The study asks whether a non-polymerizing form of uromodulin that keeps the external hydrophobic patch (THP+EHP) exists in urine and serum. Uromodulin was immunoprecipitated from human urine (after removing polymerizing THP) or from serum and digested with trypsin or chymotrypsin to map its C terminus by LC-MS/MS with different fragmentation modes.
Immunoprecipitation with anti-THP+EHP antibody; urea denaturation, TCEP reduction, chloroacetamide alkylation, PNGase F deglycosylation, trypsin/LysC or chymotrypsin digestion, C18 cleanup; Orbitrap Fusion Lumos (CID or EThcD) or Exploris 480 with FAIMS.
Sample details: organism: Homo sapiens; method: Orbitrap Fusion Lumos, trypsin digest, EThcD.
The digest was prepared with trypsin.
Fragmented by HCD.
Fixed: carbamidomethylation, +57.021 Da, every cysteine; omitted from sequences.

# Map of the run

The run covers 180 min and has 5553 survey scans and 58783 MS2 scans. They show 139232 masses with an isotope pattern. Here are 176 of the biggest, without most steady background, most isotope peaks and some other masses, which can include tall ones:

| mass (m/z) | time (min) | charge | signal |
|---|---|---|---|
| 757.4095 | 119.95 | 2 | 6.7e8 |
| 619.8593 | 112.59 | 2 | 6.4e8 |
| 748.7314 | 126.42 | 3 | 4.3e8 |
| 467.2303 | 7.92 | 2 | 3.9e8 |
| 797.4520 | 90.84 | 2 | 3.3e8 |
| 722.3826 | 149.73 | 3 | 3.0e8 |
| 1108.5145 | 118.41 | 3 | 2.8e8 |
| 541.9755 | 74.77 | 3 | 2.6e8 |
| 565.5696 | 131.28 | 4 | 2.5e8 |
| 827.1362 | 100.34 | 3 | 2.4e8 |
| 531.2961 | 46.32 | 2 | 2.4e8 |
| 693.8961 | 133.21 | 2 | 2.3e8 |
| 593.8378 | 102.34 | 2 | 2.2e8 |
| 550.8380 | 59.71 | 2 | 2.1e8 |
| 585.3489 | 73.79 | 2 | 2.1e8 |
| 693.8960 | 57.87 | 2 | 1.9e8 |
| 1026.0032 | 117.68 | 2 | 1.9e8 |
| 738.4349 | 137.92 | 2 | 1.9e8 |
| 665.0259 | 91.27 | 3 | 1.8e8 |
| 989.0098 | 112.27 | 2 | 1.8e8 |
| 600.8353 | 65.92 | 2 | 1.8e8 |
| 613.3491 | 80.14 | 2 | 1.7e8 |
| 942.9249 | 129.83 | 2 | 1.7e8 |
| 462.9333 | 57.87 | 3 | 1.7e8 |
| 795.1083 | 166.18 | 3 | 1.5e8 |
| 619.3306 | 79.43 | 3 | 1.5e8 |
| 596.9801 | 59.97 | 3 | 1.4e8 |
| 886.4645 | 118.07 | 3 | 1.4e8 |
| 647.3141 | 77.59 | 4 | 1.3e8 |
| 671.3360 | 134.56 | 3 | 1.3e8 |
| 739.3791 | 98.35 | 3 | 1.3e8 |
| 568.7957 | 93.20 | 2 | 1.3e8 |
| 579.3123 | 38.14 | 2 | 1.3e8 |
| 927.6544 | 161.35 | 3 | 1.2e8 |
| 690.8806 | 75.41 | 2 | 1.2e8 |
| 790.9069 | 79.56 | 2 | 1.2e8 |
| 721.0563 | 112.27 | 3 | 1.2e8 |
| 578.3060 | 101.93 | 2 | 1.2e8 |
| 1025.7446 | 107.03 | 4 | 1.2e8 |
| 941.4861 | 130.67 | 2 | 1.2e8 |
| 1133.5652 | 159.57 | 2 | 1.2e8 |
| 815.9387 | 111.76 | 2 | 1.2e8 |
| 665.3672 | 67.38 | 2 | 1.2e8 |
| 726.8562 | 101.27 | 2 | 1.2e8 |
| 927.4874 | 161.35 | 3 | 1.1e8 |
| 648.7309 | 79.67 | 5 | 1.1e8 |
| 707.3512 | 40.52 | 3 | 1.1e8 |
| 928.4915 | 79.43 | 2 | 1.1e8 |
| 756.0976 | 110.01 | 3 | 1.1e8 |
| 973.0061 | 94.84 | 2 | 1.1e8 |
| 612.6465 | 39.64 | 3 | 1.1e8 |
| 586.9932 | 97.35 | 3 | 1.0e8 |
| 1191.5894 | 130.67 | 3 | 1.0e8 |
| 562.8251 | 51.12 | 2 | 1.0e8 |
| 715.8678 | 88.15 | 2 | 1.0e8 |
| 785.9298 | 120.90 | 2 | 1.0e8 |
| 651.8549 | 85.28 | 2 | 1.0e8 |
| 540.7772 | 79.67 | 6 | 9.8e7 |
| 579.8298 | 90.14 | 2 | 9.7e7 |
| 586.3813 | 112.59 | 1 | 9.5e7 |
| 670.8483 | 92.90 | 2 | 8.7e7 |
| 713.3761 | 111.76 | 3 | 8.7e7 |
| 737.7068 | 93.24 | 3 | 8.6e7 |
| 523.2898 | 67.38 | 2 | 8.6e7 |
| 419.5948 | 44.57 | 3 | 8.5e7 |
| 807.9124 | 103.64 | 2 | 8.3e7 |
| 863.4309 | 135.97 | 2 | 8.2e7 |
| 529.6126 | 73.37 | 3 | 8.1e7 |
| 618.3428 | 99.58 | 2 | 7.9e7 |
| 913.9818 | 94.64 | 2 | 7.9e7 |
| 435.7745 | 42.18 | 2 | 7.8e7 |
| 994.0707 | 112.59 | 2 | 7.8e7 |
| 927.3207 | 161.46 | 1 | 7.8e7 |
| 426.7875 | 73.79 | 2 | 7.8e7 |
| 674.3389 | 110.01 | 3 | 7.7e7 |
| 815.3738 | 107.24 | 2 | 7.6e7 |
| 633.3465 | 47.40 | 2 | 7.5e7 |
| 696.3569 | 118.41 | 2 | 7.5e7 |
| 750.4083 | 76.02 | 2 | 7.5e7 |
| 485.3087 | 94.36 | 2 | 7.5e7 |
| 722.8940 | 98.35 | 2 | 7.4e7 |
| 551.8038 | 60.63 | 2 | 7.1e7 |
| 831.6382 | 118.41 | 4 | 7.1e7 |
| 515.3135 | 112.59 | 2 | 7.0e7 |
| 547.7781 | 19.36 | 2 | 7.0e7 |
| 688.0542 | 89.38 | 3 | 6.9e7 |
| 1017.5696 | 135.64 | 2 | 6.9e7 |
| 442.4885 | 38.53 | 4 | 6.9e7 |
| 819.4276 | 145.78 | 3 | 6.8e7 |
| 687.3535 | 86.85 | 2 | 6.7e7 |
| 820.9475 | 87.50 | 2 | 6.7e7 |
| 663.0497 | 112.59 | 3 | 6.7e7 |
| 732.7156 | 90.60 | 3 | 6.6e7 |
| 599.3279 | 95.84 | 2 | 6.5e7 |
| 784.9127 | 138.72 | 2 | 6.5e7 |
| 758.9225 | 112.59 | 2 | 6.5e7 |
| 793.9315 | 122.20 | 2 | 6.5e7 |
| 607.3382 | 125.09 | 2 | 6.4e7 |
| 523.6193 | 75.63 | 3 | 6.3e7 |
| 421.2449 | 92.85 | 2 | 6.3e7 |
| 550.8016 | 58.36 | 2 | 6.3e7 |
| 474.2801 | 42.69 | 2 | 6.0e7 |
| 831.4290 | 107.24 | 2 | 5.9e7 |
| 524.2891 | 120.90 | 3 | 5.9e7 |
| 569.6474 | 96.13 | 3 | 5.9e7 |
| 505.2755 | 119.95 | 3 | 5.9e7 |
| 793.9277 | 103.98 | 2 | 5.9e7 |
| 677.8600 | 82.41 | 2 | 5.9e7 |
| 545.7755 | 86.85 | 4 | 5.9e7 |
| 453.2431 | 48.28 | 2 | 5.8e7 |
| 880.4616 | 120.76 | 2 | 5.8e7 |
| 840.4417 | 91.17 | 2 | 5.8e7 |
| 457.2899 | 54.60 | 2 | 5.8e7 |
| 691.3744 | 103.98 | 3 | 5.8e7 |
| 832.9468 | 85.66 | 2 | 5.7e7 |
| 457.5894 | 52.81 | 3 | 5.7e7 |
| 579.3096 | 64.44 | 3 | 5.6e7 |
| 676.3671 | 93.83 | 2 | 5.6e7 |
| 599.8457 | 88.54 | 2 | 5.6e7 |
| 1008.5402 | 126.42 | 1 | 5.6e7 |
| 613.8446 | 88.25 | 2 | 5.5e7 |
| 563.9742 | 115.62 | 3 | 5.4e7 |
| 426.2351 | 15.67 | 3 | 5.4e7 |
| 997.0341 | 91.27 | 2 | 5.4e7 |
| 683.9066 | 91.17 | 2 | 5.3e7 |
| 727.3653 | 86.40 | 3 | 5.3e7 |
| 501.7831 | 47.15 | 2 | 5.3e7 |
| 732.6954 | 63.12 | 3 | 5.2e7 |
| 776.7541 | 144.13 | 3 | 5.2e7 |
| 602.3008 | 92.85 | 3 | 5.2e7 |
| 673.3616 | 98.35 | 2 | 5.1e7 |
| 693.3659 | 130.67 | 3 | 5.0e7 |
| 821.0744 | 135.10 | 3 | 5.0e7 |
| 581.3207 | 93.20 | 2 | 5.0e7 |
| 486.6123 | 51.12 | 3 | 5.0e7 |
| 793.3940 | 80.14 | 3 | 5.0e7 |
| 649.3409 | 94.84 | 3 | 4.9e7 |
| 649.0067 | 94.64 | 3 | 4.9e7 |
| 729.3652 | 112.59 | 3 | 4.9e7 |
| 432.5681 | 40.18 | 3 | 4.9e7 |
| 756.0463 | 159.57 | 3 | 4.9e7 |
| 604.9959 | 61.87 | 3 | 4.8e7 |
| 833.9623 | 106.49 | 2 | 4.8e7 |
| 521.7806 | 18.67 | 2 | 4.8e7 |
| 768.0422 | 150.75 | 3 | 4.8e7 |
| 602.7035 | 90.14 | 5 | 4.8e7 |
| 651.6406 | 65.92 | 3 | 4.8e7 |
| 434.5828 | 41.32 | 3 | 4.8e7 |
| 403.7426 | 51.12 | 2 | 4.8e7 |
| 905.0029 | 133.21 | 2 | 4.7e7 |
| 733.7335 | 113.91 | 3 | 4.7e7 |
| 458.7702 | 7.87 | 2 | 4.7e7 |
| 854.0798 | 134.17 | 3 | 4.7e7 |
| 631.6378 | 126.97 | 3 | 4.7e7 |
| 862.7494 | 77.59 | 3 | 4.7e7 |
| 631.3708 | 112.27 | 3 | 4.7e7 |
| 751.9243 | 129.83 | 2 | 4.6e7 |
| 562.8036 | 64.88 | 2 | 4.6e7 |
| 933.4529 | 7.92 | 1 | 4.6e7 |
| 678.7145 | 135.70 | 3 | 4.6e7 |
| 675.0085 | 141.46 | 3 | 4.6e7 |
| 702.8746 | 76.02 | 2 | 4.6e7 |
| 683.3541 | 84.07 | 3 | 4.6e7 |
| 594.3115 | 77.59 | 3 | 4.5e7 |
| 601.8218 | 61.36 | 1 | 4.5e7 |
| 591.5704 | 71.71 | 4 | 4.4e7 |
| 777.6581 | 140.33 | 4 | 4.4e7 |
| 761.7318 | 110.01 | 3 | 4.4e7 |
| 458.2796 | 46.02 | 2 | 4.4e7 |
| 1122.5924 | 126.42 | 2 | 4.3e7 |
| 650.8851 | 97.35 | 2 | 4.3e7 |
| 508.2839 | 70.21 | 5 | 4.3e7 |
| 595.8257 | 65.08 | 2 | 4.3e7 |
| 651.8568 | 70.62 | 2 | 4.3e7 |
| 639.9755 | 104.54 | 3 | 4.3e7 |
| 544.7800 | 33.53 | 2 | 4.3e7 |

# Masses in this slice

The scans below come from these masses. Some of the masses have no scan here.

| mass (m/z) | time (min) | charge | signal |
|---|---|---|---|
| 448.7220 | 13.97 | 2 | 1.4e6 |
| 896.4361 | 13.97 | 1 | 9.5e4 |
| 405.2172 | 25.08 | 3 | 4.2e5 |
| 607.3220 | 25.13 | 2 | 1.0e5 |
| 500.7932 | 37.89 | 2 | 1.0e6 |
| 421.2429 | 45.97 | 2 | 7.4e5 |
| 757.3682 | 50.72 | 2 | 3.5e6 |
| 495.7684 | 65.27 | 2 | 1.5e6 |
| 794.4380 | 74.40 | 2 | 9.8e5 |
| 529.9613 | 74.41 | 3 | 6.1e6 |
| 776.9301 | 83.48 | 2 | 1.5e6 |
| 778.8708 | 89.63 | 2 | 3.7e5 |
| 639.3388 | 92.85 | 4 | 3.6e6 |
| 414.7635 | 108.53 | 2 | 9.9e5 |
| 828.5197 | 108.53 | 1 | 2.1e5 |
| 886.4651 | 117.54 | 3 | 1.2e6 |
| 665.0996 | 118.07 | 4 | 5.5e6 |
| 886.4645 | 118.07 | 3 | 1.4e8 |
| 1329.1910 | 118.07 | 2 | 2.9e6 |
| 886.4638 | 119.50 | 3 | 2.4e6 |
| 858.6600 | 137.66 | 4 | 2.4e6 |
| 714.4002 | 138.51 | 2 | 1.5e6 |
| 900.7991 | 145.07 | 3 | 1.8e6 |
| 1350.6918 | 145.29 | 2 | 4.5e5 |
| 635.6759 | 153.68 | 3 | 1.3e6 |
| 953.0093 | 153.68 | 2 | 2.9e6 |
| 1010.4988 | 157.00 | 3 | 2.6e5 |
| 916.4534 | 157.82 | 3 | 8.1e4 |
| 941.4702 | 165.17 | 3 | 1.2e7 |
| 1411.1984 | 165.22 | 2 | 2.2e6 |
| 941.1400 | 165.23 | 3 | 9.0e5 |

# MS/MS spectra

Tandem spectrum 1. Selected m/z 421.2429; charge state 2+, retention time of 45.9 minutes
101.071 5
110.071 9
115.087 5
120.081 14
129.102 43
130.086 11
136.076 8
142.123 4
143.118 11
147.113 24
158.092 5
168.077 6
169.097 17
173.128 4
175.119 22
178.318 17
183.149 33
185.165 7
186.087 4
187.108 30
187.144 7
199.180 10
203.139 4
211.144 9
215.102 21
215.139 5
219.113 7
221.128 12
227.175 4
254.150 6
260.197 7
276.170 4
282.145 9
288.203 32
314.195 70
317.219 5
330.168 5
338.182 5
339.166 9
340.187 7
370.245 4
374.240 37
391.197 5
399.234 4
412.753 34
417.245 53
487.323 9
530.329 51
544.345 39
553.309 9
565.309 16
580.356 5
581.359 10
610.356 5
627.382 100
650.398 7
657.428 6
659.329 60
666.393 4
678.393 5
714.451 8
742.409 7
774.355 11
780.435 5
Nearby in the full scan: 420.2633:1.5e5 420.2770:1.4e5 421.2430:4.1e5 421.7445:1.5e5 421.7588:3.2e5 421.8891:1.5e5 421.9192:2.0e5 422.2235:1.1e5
Annotation: y_5 at 627.38; y_5^2 at 314.20; y_3 at 417.25; y_4 at 530.33; y_2 at 288.20; a_2 at 187.11; y_1 at 175.12; b_2 at 215.10; internal PIE at 340.19; y_6 at 742.41; y_1-NH3 at 158.09; y_5-NH3 at 610.36; y_3-H2O at 399.23
Top hit: VDPIELR
Estimated confidence: probable
Alternatives: none close
Looks chimeric with: QGLGIGGLK (2+, m/z 421.76): y_1 at 147.11; b_2 at 186.09; y_2 at 260.20; y_3 at 317.22; y_4 at 374.24; y_5 at 487.32; y_6 at 544.35; y_7 at 657.43; y_8 at 714.45

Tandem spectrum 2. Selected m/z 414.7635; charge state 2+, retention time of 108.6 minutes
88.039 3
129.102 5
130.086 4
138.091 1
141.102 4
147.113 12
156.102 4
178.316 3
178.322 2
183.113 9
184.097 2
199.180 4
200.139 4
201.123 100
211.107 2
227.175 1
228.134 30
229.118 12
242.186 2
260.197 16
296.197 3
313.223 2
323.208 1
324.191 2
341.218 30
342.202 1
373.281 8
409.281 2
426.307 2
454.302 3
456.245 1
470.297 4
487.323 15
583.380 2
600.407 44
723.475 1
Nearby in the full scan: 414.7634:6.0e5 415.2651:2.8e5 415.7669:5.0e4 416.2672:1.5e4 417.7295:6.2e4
Annotation: a_2 at 201.12; y_5 at 600.41; internal LLN at 341.22; internal LN at 228.13; y_2 at 260.20; y_4 at 487.32; b_2 at 229.12; y_1 at 147.11; y_3 at 373.28; y_1-H2O at 129.10; y_1-NH3 at 130.09; y_4-NH3 at 470.30; internal LN-CO at 200.14; internal LL-CO at 199.18; a_1 at 88.04; internal LLNL at 454.30; b_2-H2O at 211.11; y_2-H2O at 242.19; b_3-H2O at 324.19; y_5-NH3 at 583.38; internal LL at 227.18; b_4 at 456.25; b_3 at 342.20
Top hit: DLLNLLK
Estimated confidence: confident
Alternatives: none close

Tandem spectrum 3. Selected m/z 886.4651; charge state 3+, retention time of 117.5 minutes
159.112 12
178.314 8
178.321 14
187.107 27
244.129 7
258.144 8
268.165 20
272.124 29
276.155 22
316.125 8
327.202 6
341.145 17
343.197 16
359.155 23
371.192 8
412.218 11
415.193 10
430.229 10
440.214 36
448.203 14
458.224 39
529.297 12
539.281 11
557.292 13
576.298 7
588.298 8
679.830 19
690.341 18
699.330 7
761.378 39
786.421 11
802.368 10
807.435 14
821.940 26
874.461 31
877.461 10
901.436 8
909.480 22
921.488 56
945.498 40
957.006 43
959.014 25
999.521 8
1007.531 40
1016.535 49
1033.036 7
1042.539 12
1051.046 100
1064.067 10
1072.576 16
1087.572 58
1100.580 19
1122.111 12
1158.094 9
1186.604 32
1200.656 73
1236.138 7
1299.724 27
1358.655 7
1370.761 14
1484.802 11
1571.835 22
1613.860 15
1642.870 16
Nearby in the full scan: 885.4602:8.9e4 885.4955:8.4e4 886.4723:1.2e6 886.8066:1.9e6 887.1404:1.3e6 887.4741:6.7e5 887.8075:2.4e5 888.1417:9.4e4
Annotation: y_22^2 at 1051.05; y_12 at 1200.66; y_11 at 1087.57; y_19^2 at 921.49; y_10 at 1016.54; y_20^2 at 957.01; y_9 at 945.50; y_21^2 at 1007.53; y_7 at 761.38; b_5 at 458.22; b_5-H2O at 440.21; y_25^2 at 1186.60; y_8 at 874.46; internal VGD at 272.12; b_2 at 187.11; y_13 at 1299.72; y_17^2 at 821.94; internal SVGD at 359.16; y_16 at 1571.84; y_2 at 276.16; b_3-H2O at 268.17; y_23^2 at 1100.58; y_6 at 690.34; b_4 at 343.20; y_17 at 1642.87; y_4 at 448.20; y_14 at 1370.76; b_6 at 557.29; y_22-NH3^2 at 1042.54; a_6 at 529.30; a_2 at 159.11; b_6-H2O at 539.28; y_16^2 at 786.42; y_15 at 1484.80; y_18-NH3^2 at 877.46; a_5 at 430.23; y_24^2 at 1158.09; y_2-H2O at 258.14; internal VGDV at 371.19; y_26^2 at 1236.14; internal SVG at 244.13; b_15 at 1358.66; y_5 at 576.30; internal LAAA at 327.20
Top hit: VSVGDVSTAAQASNAVLAAAIANKGDEK
Estimated confidence: confident
Alternatives: none close
Looks chimeric with: NSGGVVQVVGFPAYLRPLSQPTQDK (3+, m/z 886.48): b_4 at 316.13; b_5 at 415.19; y_5 at 588.30; y_14 at 1613.86

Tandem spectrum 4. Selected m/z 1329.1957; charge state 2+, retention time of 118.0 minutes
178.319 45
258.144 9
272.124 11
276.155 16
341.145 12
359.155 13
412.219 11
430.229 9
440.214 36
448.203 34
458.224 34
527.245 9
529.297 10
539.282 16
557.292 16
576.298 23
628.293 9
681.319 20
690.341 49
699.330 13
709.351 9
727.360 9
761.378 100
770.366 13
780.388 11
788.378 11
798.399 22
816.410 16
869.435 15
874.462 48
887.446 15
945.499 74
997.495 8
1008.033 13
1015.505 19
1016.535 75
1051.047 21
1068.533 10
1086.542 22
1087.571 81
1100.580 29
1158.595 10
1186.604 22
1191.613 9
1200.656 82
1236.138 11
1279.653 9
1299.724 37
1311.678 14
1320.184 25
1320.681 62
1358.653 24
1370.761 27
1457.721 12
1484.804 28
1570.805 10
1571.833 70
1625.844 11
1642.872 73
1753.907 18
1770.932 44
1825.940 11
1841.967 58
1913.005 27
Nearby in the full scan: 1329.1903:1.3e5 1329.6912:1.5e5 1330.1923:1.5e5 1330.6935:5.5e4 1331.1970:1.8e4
The same neutral mass as scan 3, in a different charge state and at about the same time. The peaks in common include that scan's y_14, y_15, y_16, y_17, y_22^2, y_23^2, y_25^2 and y_26^2.
Annotation: y_7 at 761.38; y_12 at 1200.66; y_11 at 1087.57; y_10 at 1016.54; y_9 at 945.50; y_17 at 1642.87; y_16 at 1571.83; prec-NH3^2 at 1320.68; y_19 at 1841.97; y_6 at 690.34; y_8 at 874.46; y_18 at 1770.93; y_13 at 1299.72; b_5-H2O at 440.21; y_4 at 448.20; b_5 at 458.22; y_23^2 at 1100.58; y_15 at 1484.80; y_20 at 1913.01; y_14 at 1370.76; prec-H2O^2 at 1320.18; b_15 at 1358.65; y_5 at 576.30; y_25^2 at 1186.60; b_9-H2O at 798.40; b_12 at 1086.54; y_22^2 at 1051.05; b_11 at 1015.51; y_18-NH3 at 1753.91; b_6-H2O at 539.28; y_2 at 276.16; b_6 at 557.29; b_9 at 816.41; b_10 at 887.45; b_10-H2O at 869.44; internal SVGD at 359.16; b_16 at 1457.72; y_17-NH3 at 1625.84; y_26^2 at 1236.14; internal VGD at 272.12; b_17 at 1570.81; a_6 at 529.30; b_12-H2O at 1068.53; b_26^2 at 1191.61; y_2-H2O at 258.14; a_5 at 430.23; b_8-H2O at 727.36; y_27^2 at 1279.65; b_11-H2O at 997.50
Top hit: VSVGDVSTAAQASNAVLAAAIANKGDEK
Estimated confidence: confident
Alternatives: none close

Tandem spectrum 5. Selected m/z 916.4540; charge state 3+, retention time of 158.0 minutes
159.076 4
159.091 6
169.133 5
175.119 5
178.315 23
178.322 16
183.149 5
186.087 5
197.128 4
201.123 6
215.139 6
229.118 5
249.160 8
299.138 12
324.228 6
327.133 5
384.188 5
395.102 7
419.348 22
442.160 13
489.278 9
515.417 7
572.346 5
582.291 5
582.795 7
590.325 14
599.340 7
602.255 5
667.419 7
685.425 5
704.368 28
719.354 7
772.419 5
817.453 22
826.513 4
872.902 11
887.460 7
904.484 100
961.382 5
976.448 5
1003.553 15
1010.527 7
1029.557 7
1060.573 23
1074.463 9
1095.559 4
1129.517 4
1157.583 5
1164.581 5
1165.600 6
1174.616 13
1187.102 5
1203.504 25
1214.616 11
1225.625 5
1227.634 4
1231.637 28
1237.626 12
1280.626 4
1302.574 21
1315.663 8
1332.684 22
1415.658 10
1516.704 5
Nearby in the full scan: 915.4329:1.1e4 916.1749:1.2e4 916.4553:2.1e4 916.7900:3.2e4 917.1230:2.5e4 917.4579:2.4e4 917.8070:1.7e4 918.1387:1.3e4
Annotation: y_8 at 904.48; y_12 at 1231.64; y_6 at 704.37; b_9 at 1203.50; y_10 at 1060.57; y_7 at 817.45; y_13 at 1332.68; b_10 at 1302.57; y_9 at 1003.55; y_5 at 590.33; b_3 at 442.16; y_11 at 1174.62; a_2 at 299.14; y_12-NH3 at 1214.62; b_15^2 at 872.90; b_11 at 1415.66; b_8 at 1074.46; y_4 at 489.28; y_13-NH3 at 1315.66; y_8-NH3 at 887.46; internal SL at 201.12; internal LT at 215.14; y_1 at 175.12; b_2 at 327.13; b_9^2 at 602.26; b_12 at 1516.70; y_11-NH3 at 1157.58; b_7 at 961.38; internal EV at 229.12; internal LT-H2O at 197.13; internal TG at 159.08
Top hit: YYDMMKELEVLTGNGVSLNTSLNR
Estimated confidence: confident
Alternatives: none close

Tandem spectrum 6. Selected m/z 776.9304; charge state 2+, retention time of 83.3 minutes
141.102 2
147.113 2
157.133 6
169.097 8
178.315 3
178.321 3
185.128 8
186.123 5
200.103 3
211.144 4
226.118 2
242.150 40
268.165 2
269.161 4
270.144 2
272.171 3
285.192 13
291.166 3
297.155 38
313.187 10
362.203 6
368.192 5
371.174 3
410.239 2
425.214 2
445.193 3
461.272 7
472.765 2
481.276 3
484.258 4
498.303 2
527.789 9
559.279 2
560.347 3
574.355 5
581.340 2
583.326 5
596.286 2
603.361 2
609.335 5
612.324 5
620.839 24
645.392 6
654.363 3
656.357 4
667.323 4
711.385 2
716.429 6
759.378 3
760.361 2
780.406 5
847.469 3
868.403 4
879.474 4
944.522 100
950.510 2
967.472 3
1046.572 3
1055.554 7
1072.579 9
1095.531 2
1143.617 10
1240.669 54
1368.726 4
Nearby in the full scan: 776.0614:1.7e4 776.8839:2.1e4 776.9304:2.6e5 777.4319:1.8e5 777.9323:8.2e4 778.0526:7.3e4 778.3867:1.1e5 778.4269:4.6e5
Annotation: y_10 at 944.52; y_13 at 1240.67; b_3 at 242.15; internal PAQ at 297.16; y_13^2 at 620.84; a_4 at 285.19; b_4 at 313.19; y_12 at 1143.62; y_11-H2O^2 at 527.79; y_11 at 1072.58; internal AP at 169.10; b_2 at 185.13; y_11-NH3 at 1055.55; y_5 at 461.27; a_2 at 157.13; y_7 at 645.39; y_4 at 362.20; y_8 at 716.43; b_7 at 609.34; y_6 at 574.36; internal APAQ at 368.19; internal PMAAIV at 583.33; y_13-NH3^2 at 612.32; y_15 at 1368.73; internal PMAAI at 484.26; y_14^2 at 656.36; y_9 at 847.47; b_6 at 481.28; internal PMAA at 371.17; internal AQ at 200.10; y_3 at 291.17; a_7 at 581.34; y_10^2 at 472.77; internal AP-CO at 141.10; b_5 at 410.24; internal PAQPMA at 596.29; y_1 at 147.11; internal QP at 226.12
Top hit: ALGAPAQPMAAIVAGSK
Estimated confidence: confident
Alternatives: none close

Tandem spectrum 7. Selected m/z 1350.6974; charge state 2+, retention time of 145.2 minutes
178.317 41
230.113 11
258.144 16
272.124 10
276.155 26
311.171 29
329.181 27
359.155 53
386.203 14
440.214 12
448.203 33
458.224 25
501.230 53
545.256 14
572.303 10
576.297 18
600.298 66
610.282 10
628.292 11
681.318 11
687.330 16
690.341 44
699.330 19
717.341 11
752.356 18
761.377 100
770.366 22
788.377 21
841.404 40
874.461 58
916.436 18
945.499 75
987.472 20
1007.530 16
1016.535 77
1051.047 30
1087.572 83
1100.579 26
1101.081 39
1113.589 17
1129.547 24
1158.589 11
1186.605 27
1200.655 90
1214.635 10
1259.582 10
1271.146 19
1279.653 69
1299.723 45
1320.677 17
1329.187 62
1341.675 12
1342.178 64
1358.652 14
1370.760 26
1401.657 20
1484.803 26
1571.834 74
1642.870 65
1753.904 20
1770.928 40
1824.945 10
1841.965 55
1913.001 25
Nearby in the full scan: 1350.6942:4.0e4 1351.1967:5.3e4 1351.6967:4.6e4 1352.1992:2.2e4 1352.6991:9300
Relative to scan 4, the neutral mass is about 43.00 Da heavier. Shared peaks include that scan's y_17, y_18, y_19, y_20, y_22^2, y_23^2, y_25^2 and y_27^2. Moved by the same mass: that scan's b_5 to 501.23, b_6 to 600.30, b_12 to 1129.55, b_15 to 1401.66.
Annotation: y_7 at 761.38; y_12 at 1200.66; y_11 at 1087.57; y_10 at 1016.54; y_9 at 945.50; y_16 at 1571.83; y_27^2 at 1279.65; b_6 at 600.30; y_17 at 1642.87; prec-NH3^2 at 1342.18; y_8 at 874.46; y_19 at 1841.97; internal SVGD at 359.16; b_5 at 501.23; y_13 at 1299.72; y_6 at 690.34; b_9-H2O at 841.40; y_18 at 1770.93; y_23^2 iso1 at 1101.08; y_4 at 448.20; y_22^2 at 1051.05; b_3-H2O at 311.17; b_3 at 329.18; y_25^2 at 1186.61; y_15 at 1484.80; y_23^2 at 1100.58; y_14 at 1370.76; y_2 at 276.16; y_20 at 1913.00; b_12 at 1129.55; b_8-H2O at 770.37; b_8 at 788.38; y_18-NH3 at 1753.90; b_15 at 1401.66; y_27-NH3^2 at 1271.15; y_5 at 576.30; y_21^2 at 1007.53; y_2-H2O at 258.14; b_7 at 687.33; b_4 at 386.20; prec-H2O^2 at 1341.68; b_2 at 230.11; internal VGD at 272.12; y_19-NH3 at 1824.95; a_6 at 572.30
Top hit: (+43.01)-VSVGDVSTAAQASNAVLAAAIANKGDEK
Estimated confidence: probable
Alternatives: none close

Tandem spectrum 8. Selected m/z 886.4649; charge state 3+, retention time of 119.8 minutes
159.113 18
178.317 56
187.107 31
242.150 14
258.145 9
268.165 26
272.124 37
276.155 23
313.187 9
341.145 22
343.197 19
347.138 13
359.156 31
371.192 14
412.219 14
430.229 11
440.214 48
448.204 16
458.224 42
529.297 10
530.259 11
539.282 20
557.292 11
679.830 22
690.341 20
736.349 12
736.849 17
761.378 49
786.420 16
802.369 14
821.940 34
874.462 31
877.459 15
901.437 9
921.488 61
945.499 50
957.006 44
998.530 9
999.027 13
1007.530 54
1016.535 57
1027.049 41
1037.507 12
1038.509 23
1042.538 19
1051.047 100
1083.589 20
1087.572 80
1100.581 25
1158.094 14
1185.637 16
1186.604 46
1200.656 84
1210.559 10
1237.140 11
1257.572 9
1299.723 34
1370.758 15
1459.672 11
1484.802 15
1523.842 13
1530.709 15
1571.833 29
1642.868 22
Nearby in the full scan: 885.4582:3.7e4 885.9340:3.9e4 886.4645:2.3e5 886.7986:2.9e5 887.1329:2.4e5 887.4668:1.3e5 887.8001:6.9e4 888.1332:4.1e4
The same precursor as scan 3, but 2 min later. Shared peaks include that scan's y_17^2, y_19^2, y_20^2, y_21^2, y_22^2, y_23^2, y_24^2 and y_25^2.
Annotation: y_22^2 at 1051.05; y_12 at 1200.66; y_11 at 1087.57; y_19^2 at 921.49; y_10 at 1016.54; y_21^2 at 1007.53; y_9 at 945.50; y_7 at 761.38; b_5-H2O at 440.21; y_25^2 at 1186.60; y_20^2 at 957.01; b_5 at 458.22; internal VGD at 272.12; y_13 at 1299.72; y_17^2 at 821.94; y_8 at 874.46; internal SVGD at 359.16; b_2 at 187.11; y_16 at 1571.83; b_3-H2O at 268.17; y_23^2 at 1100.58; y_2 at 276.16; y_17 at 1642.87; b_6-H2O at 539.28; y_6 at 690.34; b_4 at 343.20; y_22-NH3^2 at 1042.54; a_2 at 159.11; y_4 at 448.20; y_16^2 at 786.42; y_15 at 1484.80; y_14 at 1370.76; y_18-NH3^2 at 877.46; y_24^2 at 1158.09; internal VGDV at 371.19; a_5 at 430.23; b_6 at 557.29; a_6 at 529.30; y_2-H2O at 258.15; y_10-H2O at 998.53
Top hit: VSVGDVSTAAQASNAVLAAAIANKGDEK
Estimated confidence: confident
Alternatives: none close

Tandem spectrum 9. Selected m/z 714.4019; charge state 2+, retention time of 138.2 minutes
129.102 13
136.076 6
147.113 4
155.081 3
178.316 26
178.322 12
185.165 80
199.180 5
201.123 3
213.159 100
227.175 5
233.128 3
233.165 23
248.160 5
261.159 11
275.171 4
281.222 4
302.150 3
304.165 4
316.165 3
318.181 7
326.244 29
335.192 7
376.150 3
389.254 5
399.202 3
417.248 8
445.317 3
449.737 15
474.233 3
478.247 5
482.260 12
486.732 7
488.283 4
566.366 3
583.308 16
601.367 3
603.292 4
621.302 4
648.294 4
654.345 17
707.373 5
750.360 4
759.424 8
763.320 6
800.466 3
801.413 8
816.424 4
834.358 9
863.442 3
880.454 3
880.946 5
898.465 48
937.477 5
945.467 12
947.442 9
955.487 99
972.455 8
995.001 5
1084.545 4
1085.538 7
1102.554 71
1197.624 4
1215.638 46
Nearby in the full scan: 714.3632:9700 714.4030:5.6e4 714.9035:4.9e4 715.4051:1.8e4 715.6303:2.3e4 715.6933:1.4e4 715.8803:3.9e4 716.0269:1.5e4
Annotation: b_2 at 213.16; y_9 at 955.49; a_2 at 185.17; y_10 at 1102.55; y_8 at 898.47; y_11 at 1215.64; b_3 at 326.24; internal LF-CO at 233.17; y_6 at 654.35; y_5 at 583.31; y_8^2 at 449.74; y_1-H2O at 129.10; y_4 at 482.26; internal LF at 261.16; y_7 at 801.41; y_10-NH3 at 1085.54; y_3 at 335.19; internal LFG at 318.18; y_9^2 at 478.25; y_9-H2O at 937.48; internal IL-CO at 199.18; y_2 at 248.16; internal IL at 227.18; y_1 at 147.11; y_11-H2O at 1197.62; y_10-H2O at 1084.55; internal GP at 155.08; internal FGP at 302.15; y_8-H2O at 880.45; internal PFA at 316.17
Top hit: VILFGPFATFSTK
Estimated confidence: confident
Alternatives: none close

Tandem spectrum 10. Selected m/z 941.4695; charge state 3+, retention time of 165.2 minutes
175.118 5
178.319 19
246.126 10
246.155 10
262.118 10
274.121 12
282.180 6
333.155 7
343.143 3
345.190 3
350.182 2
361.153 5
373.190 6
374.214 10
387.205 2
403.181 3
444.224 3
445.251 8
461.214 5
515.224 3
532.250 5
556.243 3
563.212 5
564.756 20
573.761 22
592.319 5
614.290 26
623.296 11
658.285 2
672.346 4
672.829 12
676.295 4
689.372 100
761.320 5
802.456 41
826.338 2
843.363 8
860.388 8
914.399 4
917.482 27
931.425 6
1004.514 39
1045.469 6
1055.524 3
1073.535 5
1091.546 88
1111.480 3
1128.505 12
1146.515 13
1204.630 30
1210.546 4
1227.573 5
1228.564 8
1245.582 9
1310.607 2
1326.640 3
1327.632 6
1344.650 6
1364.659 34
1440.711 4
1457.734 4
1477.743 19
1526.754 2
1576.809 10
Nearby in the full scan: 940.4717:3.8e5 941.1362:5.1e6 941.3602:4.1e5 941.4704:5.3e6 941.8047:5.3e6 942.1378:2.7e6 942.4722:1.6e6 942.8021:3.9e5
Annotation: y_6 at 689.37; y_10 at 1091.55; y_7 at 802.46; y_9 at 1004.51; y_12 at 1364.66; y_11 at 1204.63; y_8 at 917.48; y_13 at 1477.74; b_11 at 1146.52; b_11-H2O at 1128.51; internal LC at 274.12; b_2 at 262.12; y_3 at 374.21; y_14 at 1576.81; y_2 at 246.16; internal LC-CO at 246.13; b_12 at 1245.58; y_4 at 445.25; b_12-NH3 at 1228.56; b_8-NH3 at 843.36; b_8 at 860.39; b_3 at 333.16; b_9 at 931.43; b_13 at 1344.65; b_13-NH3 at 1327.63; b_10 at 1045.47; internal VLC at 373.19; b_12-H2O at 1227.57; y_5 at 592.32; b_4 at 461.21; b_7 at 761.32; y_10-H2O at 1073.54; internal CIS at 361.15; b_5 at 532.25; y_1 at 175.12; b_9-NH3 at 914.40; b_14 at 1457.73; y_6-NH3 at 672.35; b_14-NH3 at 1440.71; y_6^2 at 345.19; internal CIS-H2O at 343.14; internal PFAQ at 444.22; b_13-H2O at 1326.64; internal ISSD at 403.18; b_5-NH3 at 515.22; internal LCI at 387.21
Top hit: FNAQANDVANTVVLCISSDLPFAQAR via the M+1 peak
Estimated confidence: confident
Alternatives: none close

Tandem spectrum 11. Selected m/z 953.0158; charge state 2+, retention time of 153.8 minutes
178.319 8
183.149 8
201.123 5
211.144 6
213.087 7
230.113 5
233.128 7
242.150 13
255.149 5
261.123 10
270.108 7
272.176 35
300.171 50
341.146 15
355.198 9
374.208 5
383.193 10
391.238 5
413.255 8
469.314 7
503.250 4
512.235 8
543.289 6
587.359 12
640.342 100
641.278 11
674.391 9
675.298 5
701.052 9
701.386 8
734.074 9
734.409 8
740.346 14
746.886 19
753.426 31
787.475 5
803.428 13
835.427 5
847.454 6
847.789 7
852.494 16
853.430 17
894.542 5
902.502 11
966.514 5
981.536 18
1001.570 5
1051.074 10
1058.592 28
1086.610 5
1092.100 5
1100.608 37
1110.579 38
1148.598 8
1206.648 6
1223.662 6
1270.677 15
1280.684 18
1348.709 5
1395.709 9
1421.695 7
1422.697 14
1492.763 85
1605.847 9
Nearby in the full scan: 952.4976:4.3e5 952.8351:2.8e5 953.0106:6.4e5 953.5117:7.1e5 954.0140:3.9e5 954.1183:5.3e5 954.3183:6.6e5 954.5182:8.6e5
Annotation: y_6 at 640.34; y_14 at 1492.76; b_2 at 300.17; y_10 at 1110.58; a_2 at 272.18; y_7 at 753.43; y_14^2 at 746.89; y_9 at 981.54; y_12 at 1280.68; y_8 at 852.49; y_15^2 at 803.43; internal PDGIEE at 641.28; internal LPDG at 383.19; y_13 at 1395.71; y_15 at 1605.85; internal PDGIE at 512.24; internal LP-CO at 183.15; b_3 at 413.26; internal PD at 213.09; internal PDG at 270.11; y_5 at 543.29; y_11-NH3 at 1206.65; internal LP at 211.14; y_11 at 1223.66
Top hit: WLLPDGIEEVLPPEAAR
Estimated confidence: probable
Alternatives: none close

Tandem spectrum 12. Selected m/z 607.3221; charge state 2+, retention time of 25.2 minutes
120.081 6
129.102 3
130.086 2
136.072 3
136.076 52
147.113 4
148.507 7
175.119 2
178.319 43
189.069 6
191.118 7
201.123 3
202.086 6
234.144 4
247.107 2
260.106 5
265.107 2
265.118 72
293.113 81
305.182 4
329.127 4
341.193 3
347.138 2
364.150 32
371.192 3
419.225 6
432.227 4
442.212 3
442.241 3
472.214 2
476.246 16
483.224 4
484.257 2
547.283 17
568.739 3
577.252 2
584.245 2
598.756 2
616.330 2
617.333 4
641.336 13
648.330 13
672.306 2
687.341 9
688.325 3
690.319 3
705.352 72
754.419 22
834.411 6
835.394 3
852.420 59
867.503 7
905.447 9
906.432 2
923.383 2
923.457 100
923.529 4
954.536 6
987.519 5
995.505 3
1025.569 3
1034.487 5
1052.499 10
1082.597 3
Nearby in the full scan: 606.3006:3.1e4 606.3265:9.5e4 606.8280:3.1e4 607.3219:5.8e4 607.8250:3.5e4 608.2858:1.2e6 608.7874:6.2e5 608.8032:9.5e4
Annotation: y_7 at 754.42; y_6 at 641.34; y_8 at 867.50; b_2 at 189.07; y_9 at 954.54; b_3 at 260.11; y_1 at 147.11; b_4-H2O at 329.13; y_1-H2O at 129.10; y_11 at 1082.60; y_3 at 341.19; y_4 at 442.24; b_5-H2O at 442.21; y_10 at 1025.57; b_4 at 347.14; y_1-NH3 at 130.09
Top hit: MGASILAQTHGK
Estimated confidence: probable
Alternatives: none close
Looks chimeric with: YEAFGTAGNASK (2+, m/z 608.29): y_2 at 234.14; b_2 at 293.11; y_3 at 305.18; b_3 at 364.15; y_4 at 419.23; y_5 at 476.25; y_6 at 547.28; y_7 at 648.33; y_8 at 705.35; y_9 at 852.42; y_10 at 923.46; y_11 at 1052.50

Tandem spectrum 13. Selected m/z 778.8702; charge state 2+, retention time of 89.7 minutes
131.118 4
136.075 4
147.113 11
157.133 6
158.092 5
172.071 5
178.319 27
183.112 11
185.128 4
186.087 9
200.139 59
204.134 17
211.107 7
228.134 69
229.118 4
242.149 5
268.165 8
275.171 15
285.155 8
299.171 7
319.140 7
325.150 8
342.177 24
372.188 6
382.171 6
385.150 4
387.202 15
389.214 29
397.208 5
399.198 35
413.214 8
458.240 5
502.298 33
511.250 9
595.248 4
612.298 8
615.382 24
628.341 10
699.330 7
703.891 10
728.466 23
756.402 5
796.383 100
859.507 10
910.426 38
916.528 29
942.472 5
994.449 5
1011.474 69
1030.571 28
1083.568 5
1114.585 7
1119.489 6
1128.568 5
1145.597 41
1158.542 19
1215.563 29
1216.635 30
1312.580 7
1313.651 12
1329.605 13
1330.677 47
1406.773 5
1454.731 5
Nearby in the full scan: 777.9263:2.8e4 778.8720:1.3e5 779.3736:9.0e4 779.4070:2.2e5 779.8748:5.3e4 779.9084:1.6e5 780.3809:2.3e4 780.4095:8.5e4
Annotation: y_7 at 796.38; b_2 at 228.13; y_9 at 1011.47; a_2 at 200.14; y_8 at 910.43; b_4 at 399.20; y_11 at 1215.56; b_3 at 342.18; y_10 at 1158.54; y_12 at 1329.61; y_1 at 147.11; y_4 at 511.25; b_3-NH3 at 325.15; internal LNG at 285.16; y_5 at 612.30; internal NGF at 319.14; y_12-NH3 at 1312.58; y_6 at 699.33; b_4-NH3 at 382.17; y_3 at 397.21; y_9-NH3 at 994.45; internal NG at 172.07; imm. Y at 136.08
Top hit: (+43.01)-ALNGFTNPSTNSYK
Estimated confidence: likely
Alternatives: none close

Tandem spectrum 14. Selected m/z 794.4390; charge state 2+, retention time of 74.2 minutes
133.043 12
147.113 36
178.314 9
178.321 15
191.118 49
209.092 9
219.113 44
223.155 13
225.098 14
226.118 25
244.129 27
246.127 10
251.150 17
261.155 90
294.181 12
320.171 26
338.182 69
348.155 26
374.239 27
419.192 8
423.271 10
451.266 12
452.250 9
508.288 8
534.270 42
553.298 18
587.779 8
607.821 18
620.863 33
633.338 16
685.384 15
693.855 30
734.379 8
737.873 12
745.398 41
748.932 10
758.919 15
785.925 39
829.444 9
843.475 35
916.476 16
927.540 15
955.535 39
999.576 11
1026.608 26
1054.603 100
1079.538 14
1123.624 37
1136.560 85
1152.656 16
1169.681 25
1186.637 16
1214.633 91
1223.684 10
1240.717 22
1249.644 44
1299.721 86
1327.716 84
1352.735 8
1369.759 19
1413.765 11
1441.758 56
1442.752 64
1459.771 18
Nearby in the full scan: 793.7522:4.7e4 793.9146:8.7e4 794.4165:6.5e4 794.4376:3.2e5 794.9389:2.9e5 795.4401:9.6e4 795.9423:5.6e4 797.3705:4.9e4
Annotation: b_10 at 1054.60; b_11 at 1214.63; y_2 at 261.16; a_12 at 1299.72; b_12 at 1327.72; b_13 iso1 at 1442.75; b_13 at 1441.76; a_2 at 191.12; b_2 at 219.11; y_4 at 534.27; b_7 at 745.40; prec-NH3^2 at 785.93; b_9 at 955.54; y_1 at 147.11; y_7 at 843.48; y_11^2 at 620.86; y_3 at 374.24; y_2-NH3 at 244.13; a_10 at 1026.61; b_3 at 348.16; y_10 at 1169.68; y_11 at 1240.72; y_12 at 1369.76; b_11^2 at 607.82; a_11 at 1186.64; y_5 at 633.34; y_10-NH3 at 1152.66; a_9 at 927.54; y_12^2 at 685.38; y_13^2 at 758.92; imm. C(cam) at 133.04; y_8 at 999.58; a_13 at 1413.77; y_11-NH3 at 1223.68; y_12-NH3 at 1352.74; b_4 at 419.19
Top hit: AFEAGLRPIVCINK
Estimated confidence: confident
Alternatives: none close

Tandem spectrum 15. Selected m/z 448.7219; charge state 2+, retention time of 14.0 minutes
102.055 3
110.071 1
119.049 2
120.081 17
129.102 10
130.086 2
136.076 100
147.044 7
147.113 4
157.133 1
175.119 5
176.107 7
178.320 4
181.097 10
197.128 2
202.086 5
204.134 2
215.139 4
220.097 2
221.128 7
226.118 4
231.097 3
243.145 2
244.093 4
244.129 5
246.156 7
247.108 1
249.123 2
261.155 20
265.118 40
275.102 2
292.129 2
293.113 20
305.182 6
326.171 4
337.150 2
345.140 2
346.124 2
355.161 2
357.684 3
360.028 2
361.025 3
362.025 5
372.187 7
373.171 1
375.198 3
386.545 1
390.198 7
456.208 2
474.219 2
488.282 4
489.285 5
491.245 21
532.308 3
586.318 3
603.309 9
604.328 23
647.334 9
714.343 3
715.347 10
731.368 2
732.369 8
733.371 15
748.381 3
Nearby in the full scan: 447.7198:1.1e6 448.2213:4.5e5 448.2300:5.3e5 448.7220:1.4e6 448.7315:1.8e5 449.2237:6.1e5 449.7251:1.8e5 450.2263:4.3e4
Annotation: imm. Y at 136.08; a_2 at 265.12; y_5 at 604.33; y_4 at 491.25; y_2 at 261.16; b_2 at 293.11; y_6 at 733.37; y_1-H2O at 129.10; y_3-H2O at 372.19; y_3 at 390.20; y_2-NH3 at 244.13; y_1 at 147.11; internal EN at 244.09; internal IT at 215.14; internal TE at 231.10; y_5-H2O at 586.32; imm. E at 102.06; internal TEN at 345.14; internal IT-H2O at 197.13; y_2-H2O at 243.15; y_4-NH3 at 474.22; y_1-NH3 at 130.09; b_2-H2O at 275.10; y_3-NH3 at 373.17
Top hit: YEITENK
Estimated confidence: confident
Alternatives: none close
Looks chimeric with: YQDIEAR (2+, m/z 447.72): y_1 at 175.12; y_2 at 246.16; b_2 at 292.13; y_3 at 375.20; y_4 at 488.28; y_5 at 603.31; y_6 at 731.37

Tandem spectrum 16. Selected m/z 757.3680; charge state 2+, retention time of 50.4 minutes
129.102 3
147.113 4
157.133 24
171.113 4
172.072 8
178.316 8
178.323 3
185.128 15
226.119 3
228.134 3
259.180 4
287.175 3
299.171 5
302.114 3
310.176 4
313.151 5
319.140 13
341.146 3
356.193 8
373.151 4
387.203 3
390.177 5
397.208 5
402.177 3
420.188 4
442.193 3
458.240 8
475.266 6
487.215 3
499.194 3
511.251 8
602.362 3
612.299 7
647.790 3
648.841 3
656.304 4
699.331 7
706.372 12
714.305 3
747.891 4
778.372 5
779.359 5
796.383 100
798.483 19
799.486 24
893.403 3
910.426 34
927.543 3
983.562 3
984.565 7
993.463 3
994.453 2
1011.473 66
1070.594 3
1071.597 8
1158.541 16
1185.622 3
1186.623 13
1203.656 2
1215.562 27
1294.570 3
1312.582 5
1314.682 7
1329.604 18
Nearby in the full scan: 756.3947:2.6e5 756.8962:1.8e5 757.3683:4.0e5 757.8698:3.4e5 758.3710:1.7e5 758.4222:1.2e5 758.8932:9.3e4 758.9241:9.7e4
Annotation: y_7 at 796.38; y_9 at 1011.47; y_8 at 910.43; y_11 at 1215.56; a_2 at 157.13; y_12 at 1329.60; y_10 at 1158.54; b_2 at 185.13; internal NGF at 319.14; b_4 at 356.19; y_4 at 511.25; internal NG at 172.07; y_6 at 699.33; y_5 at 612.30; y_7-NH3 at 779.36; y_12-NH3 at 1312.58; b_3 at 299.17; y_7-H2O at 778.37; internal TNP at 313.15; y_3 at 397.21; y_1 at 147.11; internal NGFT at 420.19; y_2 at 310.18; y_12-H2O^2 at 656.30; y_8-NH3 at 893.40; internal PSTNS at 487.22; internal LN at 228.13; y_9-H2O at 993.46; y_1-H2O at 129.10; y_9-NH3 at 994.45
Top hit: ALNGFTNPSTNSYK
Estimated confidence: confident
Alternatives: none close
Looks chimeric with: TPQDSGQPVTNLVR (2+, m/z 756.39): b_4 at 442.19; y_5 at 602.36; b_7 at 714.31; y_7 at 798.48; y_9 at 983.56; y_10 at 1070.59; y_11 at 1185.62

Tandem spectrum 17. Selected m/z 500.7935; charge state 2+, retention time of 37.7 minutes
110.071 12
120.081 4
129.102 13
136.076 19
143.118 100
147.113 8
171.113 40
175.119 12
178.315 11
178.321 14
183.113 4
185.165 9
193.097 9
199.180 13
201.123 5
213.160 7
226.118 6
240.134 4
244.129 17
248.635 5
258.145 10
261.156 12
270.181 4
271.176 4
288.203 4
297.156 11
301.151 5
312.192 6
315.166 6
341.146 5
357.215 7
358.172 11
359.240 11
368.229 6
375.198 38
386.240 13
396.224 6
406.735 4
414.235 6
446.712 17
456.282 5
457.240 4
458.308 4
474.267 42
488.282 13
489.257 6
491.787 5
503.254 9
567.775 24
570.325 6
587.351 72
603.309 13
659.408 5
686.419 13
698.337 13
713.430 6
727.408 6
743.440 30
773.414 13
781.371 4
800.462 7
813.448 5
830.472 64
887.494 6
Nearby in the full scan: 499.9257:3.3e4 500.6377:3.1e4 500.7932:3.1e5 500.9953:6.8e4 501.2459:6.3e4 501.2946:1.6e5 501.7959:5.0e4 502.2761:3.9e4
Annotation: a_2 at 143.12; y_5 at 587.35; y_8 at 830.47; y_4 at 474.27; b_2 at 171.11; y_3 at 375.20; y_7 at 743.44; y_2-NH3 at 244.13; y_6 at 686.42; y_1-H2O at 129.10; a_5 at 386.24; y_2 at 261.16; b_4-H2O at 297.16; y_3-NH3 at 358.17; b_3 at 258.15; internal VL-CO at 185.17; y_1 at 147.11; internal LSGV at 357.22; internal VL at 213.16; b_5-H2O at 396.22; y_5-NH3 at 570.33; b_5 at 414.24; b_4 at 315.17; y_8-NH3 at 813.45; internal LS at 201.12; prec-H2O^2 at 491.79; y_8-H2O^2 at 406.74; b_3-H2O at 240.13; y_4-NH3 at 457.24; internal GVL at 270.18; internal LS-H2O at 183.11
Top hit: GLSGVLVNNK
Estimated confidence: confident
Alternatives: none close
Looks chimeric with: GRFEAHHGIEYTDEALR (4+, m/z 501.00): y_1 at 175.12; y_2 at 288.20; y_3 at 359.24; y_4 at 488.28; y_5 at 603.31; b_6 at 698.34

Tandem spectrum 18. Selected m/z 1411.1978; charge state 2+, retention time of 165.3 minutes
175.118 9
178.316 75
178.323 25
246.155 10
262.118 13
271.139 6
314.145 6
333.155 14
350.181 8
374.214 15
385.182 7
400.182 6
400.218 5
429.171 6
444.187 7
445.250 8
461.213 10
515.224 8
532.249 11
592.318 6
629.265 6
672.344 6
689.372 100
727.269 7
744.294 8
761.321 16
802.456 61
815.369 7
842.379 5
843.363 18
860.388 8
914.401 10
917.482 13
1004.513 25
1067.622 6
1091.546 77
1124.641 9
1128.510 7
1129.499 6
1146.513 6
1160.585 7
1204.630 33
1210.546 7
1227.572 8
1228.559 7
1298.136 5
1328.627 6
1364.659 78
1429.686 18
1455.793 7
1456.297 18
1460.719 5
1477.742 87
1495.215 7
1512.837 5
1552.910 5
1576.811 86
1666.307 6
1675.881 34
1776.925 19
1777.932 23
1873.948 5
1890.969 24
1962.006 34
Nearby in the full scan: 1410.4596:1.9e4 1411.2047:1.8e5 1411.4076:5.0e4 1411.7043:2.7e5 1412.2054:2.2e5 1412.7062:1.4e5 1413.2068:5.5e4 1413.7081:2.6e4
Annotation: y_6 at 689.37; y_13 at 1477.74; y_14 at 1576.81; y_12 at 1364.66; y_10 at 1091.55; y_7 at 802.46; y_18 at 1962.01; y_15 at 1675.88; y_11 at 1204.63; y_9 at 1004.51; y_17 at 1890.97; y_16 iso1 at 1777.93; y_16 at 1776.93; b_8-NH3 at 843.36; b_7 at 761.32; y_3 at 374.21; b_3 at 333.16; y_8 at 917.48; b_2 at 262.12; b_5 at 532.25; y_2 at 246.16; b_9-NH3 at 914.40; b_4 at 461.21; y_1 at 175.12; y_4 at 445.25; b_5-NH3 at 515.22; b_7-NH3 at 744.29; b_8 at 860.39; b_12-H2O at 1227.57; b_12-NH3 at 1228.56; b_4-NH3 at 444.19; b_11-H2O at 1128.51; internal NAQA at 385.18; y_5 at 592.32; internal ANDV at 400.18; b_6-NH3 at 629.27; b_11 at 1146.51; internal QAND at 429.17; y_6-NH3 at 672.34; internal NAQ at 314.15; internal AQA at 271.14; y_17-NH3 at 1873.95; y_13-NH3 at 1460.72; b_8-H2O at 842.38
Top hit: FNAQANDVANTVVLCISSDLPFAQAR
Estimated confidence: confident
Alternatives: none close

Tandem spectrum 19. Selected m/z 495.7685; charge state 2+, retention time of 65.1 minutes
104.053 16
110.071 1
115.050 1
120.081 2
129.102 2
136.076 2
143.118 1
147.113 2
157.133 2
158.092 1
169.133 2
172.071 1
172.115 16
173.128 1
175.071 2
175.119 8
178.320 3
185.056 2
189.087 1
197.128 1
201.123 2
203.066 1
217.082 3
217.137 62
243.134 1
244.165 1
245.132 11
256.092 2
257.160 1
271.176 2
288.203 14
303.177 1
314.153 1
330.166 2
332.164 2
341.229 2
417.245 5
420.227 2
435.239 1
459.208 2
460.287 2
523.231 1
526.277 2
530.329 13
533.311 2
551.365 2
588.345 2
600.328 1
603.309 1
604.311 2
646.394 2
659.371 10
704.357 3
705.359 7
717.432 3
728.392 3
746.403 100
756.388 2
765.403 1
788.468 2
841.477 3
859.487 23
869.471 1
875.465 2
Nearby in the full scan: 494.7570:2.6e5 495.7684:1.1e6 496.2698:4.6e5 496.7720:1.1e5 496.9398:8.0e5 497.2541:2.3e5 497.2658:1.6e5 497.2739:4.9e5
Annotation: imm. M at 104.05; y_7 at 717.43; y_1-H2O at 129.10; y_6 at 646.39; y_3-NH3 at 332.16; y_8 at 788.47; b_3-H2O at 256.09; y_1 at 147.11; y_4 at 420.23; y_5 at 533.31; b_2-H2O at 185.06; a_2 at 175.07; b_2 at 203.07
Top hit: DSAALIAAMK
Estimated confidence: probable
Alternatives: none close
Looks chimeric with: MLSELELR (2+, m/z 495.77): y_1 at 175.12; b_2 at 245.13; y_2 at 288.20; y_3 at 417.25; y_4 at 530.33; y_5 at 659.37; y_6 at 746.40; y_7 at 859.49

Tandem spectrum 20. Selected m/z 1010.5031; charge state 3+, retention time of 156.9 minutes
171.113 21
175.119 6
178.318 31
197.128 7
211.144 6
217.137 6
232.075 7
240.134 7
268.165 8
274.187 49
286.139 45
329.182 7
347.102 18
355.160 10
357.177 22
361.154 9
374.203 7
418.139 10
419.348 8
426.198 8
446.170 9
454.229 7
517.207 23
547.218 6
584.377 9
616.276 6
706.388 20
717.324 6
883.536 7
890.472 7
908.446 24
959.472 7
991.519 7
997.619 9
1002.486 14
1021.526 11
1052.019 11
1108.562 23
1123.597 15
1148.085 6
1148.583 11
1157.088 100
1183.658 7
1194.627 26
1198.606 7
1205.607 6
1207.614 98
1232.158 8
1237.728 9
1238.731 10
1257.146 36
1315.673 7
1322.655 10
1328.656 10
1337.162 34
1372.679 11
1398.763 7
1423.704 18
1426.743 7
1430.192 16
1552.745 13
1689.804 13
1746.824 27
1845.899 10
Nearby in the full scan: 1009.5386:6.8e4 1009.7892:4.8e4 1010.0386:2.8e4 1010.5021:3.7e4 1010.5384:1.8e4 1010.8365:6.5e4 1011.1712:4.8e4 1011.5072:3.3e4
Annotation: y_22^2 at 1157.09; y_2 at 274.19; b_3 at 286.14; y_24^2 at 1257.15; y_25^2 at 1337.16; y_16 at 1746.82; y_8 at 908.45; y_10 at 1108.56; b_5 at 517.21; b_4 at 357.18; b_2 at 171.11; y_6 at 706.39; y_13 at 1423.70; internal DAC at 347.10; y_27^2 at 1430.19; y_19^2 at 1002.49; y_15 at 1689.80; y_14 at 1552.75; y_20^2 at 1052.02; y_26^2 at 1372.68; y_22-NH3^2 at 1148.58; y_9 at 1021.53; y_25-NH3^2 at 1328.66; y_12 at 1322.66; y_17 at 1845.90; internal VDAC at 446.17; internal CVT at 361.15; a_4 at 329.18; internal AC at 232.08; y_23-H2O^2 at 1198.61; y_1 at 175.12; b_7 at 717.32; internal PI at 211.14; b_6 at 616.28; y_22-H2O^2 at 1148.09
Top hit: AVDACVTPIVSAVGHETDVSISDFVADVR
Estimated confidence: confident
Alternatives: none close

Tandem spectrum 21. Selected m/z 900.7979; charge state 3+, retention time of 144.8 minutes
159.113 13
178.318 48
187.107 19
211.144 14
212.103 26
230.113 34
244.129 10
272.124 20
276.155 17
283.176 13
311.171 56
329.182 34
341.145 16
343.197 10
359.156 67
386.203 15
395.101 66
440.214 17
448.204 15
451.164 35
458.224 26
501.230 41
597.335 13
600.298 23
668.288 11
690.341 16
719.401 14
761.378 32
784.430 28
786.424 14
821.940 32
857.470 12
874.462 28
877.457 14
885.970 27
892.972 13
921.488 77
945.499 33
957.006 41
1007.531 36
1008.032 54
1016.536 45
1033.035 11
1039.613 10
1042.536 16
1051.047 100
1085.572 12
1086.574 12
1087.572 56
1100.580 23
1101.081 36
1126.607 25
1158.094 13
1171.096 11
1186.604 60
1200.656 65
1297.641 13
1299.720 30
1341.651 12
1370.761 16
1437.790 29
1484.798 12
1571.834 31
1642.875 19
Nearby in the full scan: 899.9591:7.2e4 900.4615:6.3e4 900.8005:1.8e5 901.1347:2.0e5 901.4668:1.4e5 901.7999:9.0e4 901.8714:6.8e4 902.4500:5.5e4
Same neutral mass as scan 7, in a different charge state and at about the same time. Shared peaks include that scan's y_14, y_15, y_16, y_17, y_21^2, y_22^2, y_23^2 and y_25^2.
Annotation: y_22^2 at 1051.05; y_19^2 at 921.49; internal SVGD at 359.16; y_12 at 1200.66; y_25^2 at 1186.60; y_11 at 1087.57; b_3-H2O at 311.17; y_21^2 iso1 at 1008.03; y_10 at 1016.54; y_20^2 at 957.01; b_5 at 501.23; y_21^2 at 1007.53; y_23^2 iso1 at 1101.08; b_2 at 230.11; b_3 at 329.18; y_9 at 945.50; y_7 at 761.38; y_17^2 at 821.94; y_16 at 1571.83; y_13 at 1299.72; y_8 at 874.46; y_18^2 at 885.97; b_2-H2O at 212.10; y_23^2 at 1100.58; b_6 at 600.30; internal VGD at 272.12; y_17 at 1642.88; internal SV at 187.11; y_2 at 276.16; y_22-NH3^2 at 1042.54; y_6 at 690.34; y_14 at 1370.76; b_4 at 386.20; y_4 at 448.20; y_18-NH3^2 at 877.46; y_16^2 at 786.42; internal SV-CO at 159.11; y_24^2 at 1158.09; y_15 at 1484.80; internal SVG at 244.13
Top hit: (+43.01)-VSVGDVSTAAQASNAVLAAAIANKGDEK
Estimated confidence: probable
Alternatives: none close

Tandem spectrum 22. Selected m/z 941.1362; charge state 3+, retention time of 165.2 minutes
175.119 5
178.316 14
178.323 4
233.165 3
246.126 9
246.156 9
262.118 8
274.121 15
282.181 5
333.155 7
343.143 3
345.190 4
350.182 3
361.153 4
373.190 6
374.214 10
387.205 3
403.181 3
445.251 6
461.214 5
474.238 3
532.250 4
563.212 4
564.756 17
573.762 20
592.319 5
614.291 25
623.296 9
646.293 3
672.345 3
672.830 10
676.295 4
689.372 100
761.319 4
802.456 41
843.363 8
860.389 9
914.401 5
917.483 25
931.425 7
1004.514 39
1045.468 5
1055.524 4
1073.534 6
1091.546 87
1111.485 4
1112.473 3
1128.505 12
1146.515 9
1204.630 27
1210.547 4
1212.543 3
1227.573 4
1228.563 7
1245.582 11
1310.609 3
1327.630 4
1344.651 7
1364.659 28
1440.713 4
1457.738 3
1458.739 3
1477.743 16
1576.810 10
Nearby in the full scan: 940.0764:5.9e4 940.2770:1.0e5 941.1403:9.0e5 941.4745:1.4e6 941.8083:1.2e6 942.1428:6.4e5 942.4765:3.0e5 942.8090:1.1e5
Same neutral mass as scan 18, at another charge and at about the same time. Shared peaks include that scan's y_7, y_8, y_9, y_10, y_11, y_12, y_13 and y_14.
Annotation: y_6 at 689.37; y_10 at 1091.55; y_7 at 802.46; y_9 at 1004.51; y_12 at 1364.66; y_11 at 1204.63; y_8 at 917.48; y_13 at 1477.74; internal LC at 274.12; b_11-H2O at 1128.51; b_12 at 1245.58; y_14 at 1576.81; y_3 at 374.21; internal LC-CO at 246.13; y_2 at 246.16; b_11 at 1146.52; b_8 at 860.39; b_8-NH3 at 843.36; b_2 at 262.12; b_9 at 931.43; b_3 at 333.16; b_13 at 1344.65; b_12-NH3 at 1228.56; y_4 at 445.25; y_10-H2O at 1073.53; internal VLC at 373.19; b_10 at 1045.47; y_1 at 175.12; y_5 at 592.32; b_4 at 461.21; b_9-NH3 at 914.40; b_12-H2O at 1227.57; b_5 at 532.25; b_7 at 761.32; b_14-NH3 at 1440.71; b_13-NH3 at 1327.63; internal CIS at 361.15; y_6^2 at 345.19; b_6 at 646.29; internal LCI at 387.21; internal CIS-H2O at 343.14; y_6-NH3 at 672.35; b_14 iso1 at 1458.74; b_14 at 1457.74; internal ISSD at 403.18; internal LCIS at 474.24
Top hit: FNAQANDVANTVVLCISSDLPFAQAR
Estimated confidence: confident
Alternatives: none close

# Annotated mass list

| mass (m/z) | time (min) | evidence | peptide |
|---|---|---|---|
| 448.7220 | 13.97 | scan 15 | YEITENK |
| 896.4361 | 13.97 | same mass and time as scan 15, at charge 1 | YEITENK |
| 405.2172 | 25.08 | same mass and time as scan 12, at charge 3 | MGASILAQTHGK |
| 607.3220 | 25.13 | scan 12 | MGASILAQTHGK |
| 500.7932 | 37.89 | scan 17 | GLSGVLVNNK |
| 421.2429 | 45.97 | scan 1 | VDPIELR |
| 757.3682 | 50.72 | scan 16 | ALNGFTNPSTNSYK |
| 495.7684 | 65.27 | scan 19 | DSAALIAAMK |
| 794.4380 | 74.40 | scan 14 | AFEAGLRPIVCINK |
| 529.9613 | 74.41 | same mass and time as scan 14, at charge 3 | AFEAGLRPIVCINK |
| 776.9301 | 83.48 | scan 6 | ALGAPAQPMAAIVAGSK |
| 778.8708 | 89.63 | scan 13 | (+43.01)-ALNGFTNPSTNSYK (uncertain) |
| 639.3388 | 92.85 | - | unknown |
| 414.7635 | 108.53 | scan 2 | DLLNLLK |
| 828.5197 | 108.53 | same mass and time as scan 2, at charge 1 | DLLNLLK |
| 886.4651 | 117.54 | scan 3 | VSVGDVSTAAQASNAVLAAAIANKGDEK |
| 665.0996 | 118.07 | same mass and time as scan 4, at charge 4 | VSVGDVSTAAQASNAVLAAAIANKGDEK |
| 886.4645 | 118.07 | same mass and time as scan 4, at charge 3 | VSVGDVSTAAQASNAVLAAAIANKGDEK |
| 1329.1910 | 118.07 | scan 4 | VSVGDVSTAAQASNAVLAAAIANKGDEK |
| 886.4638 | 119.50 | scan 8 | VSVGDVSTAAQASNAVLAAAIANKGDEK |
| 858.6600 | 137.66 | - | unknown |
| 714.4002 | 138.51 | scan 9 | VILFGPFATFSTK |
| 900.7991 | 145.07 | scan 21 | (+43.01)-VSVGDVSTAAQASNAVLAAAIANKGDEK |
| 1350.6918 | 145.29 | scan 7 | (+43.01)-VSVGDVSTAAQASNAVLAAAIANKGDEK |
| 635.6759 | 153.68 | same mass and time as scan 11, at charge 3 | WLLPDGIEEVLPPEAAR |
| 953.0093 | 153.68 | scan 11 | WLLPDGIEEVLPPEAAR |
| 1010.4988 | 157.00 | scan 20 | AVDACVTPIVSAVGHETDVSISDFVADVR |
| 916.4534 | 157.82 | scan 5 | YYDMMKELEVLTGNGVSLNTSLNR |
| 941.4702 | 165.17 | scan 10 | FNAQANDVANTVVLCISSDLPFAQAR via the M+1 peak |
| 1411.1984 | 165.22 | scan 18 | FNAQANDVANTVVLCISSDLPFAQAR |
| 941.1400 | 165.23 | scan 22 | FNAQANDVANTVVLCISSDLPFAQAR |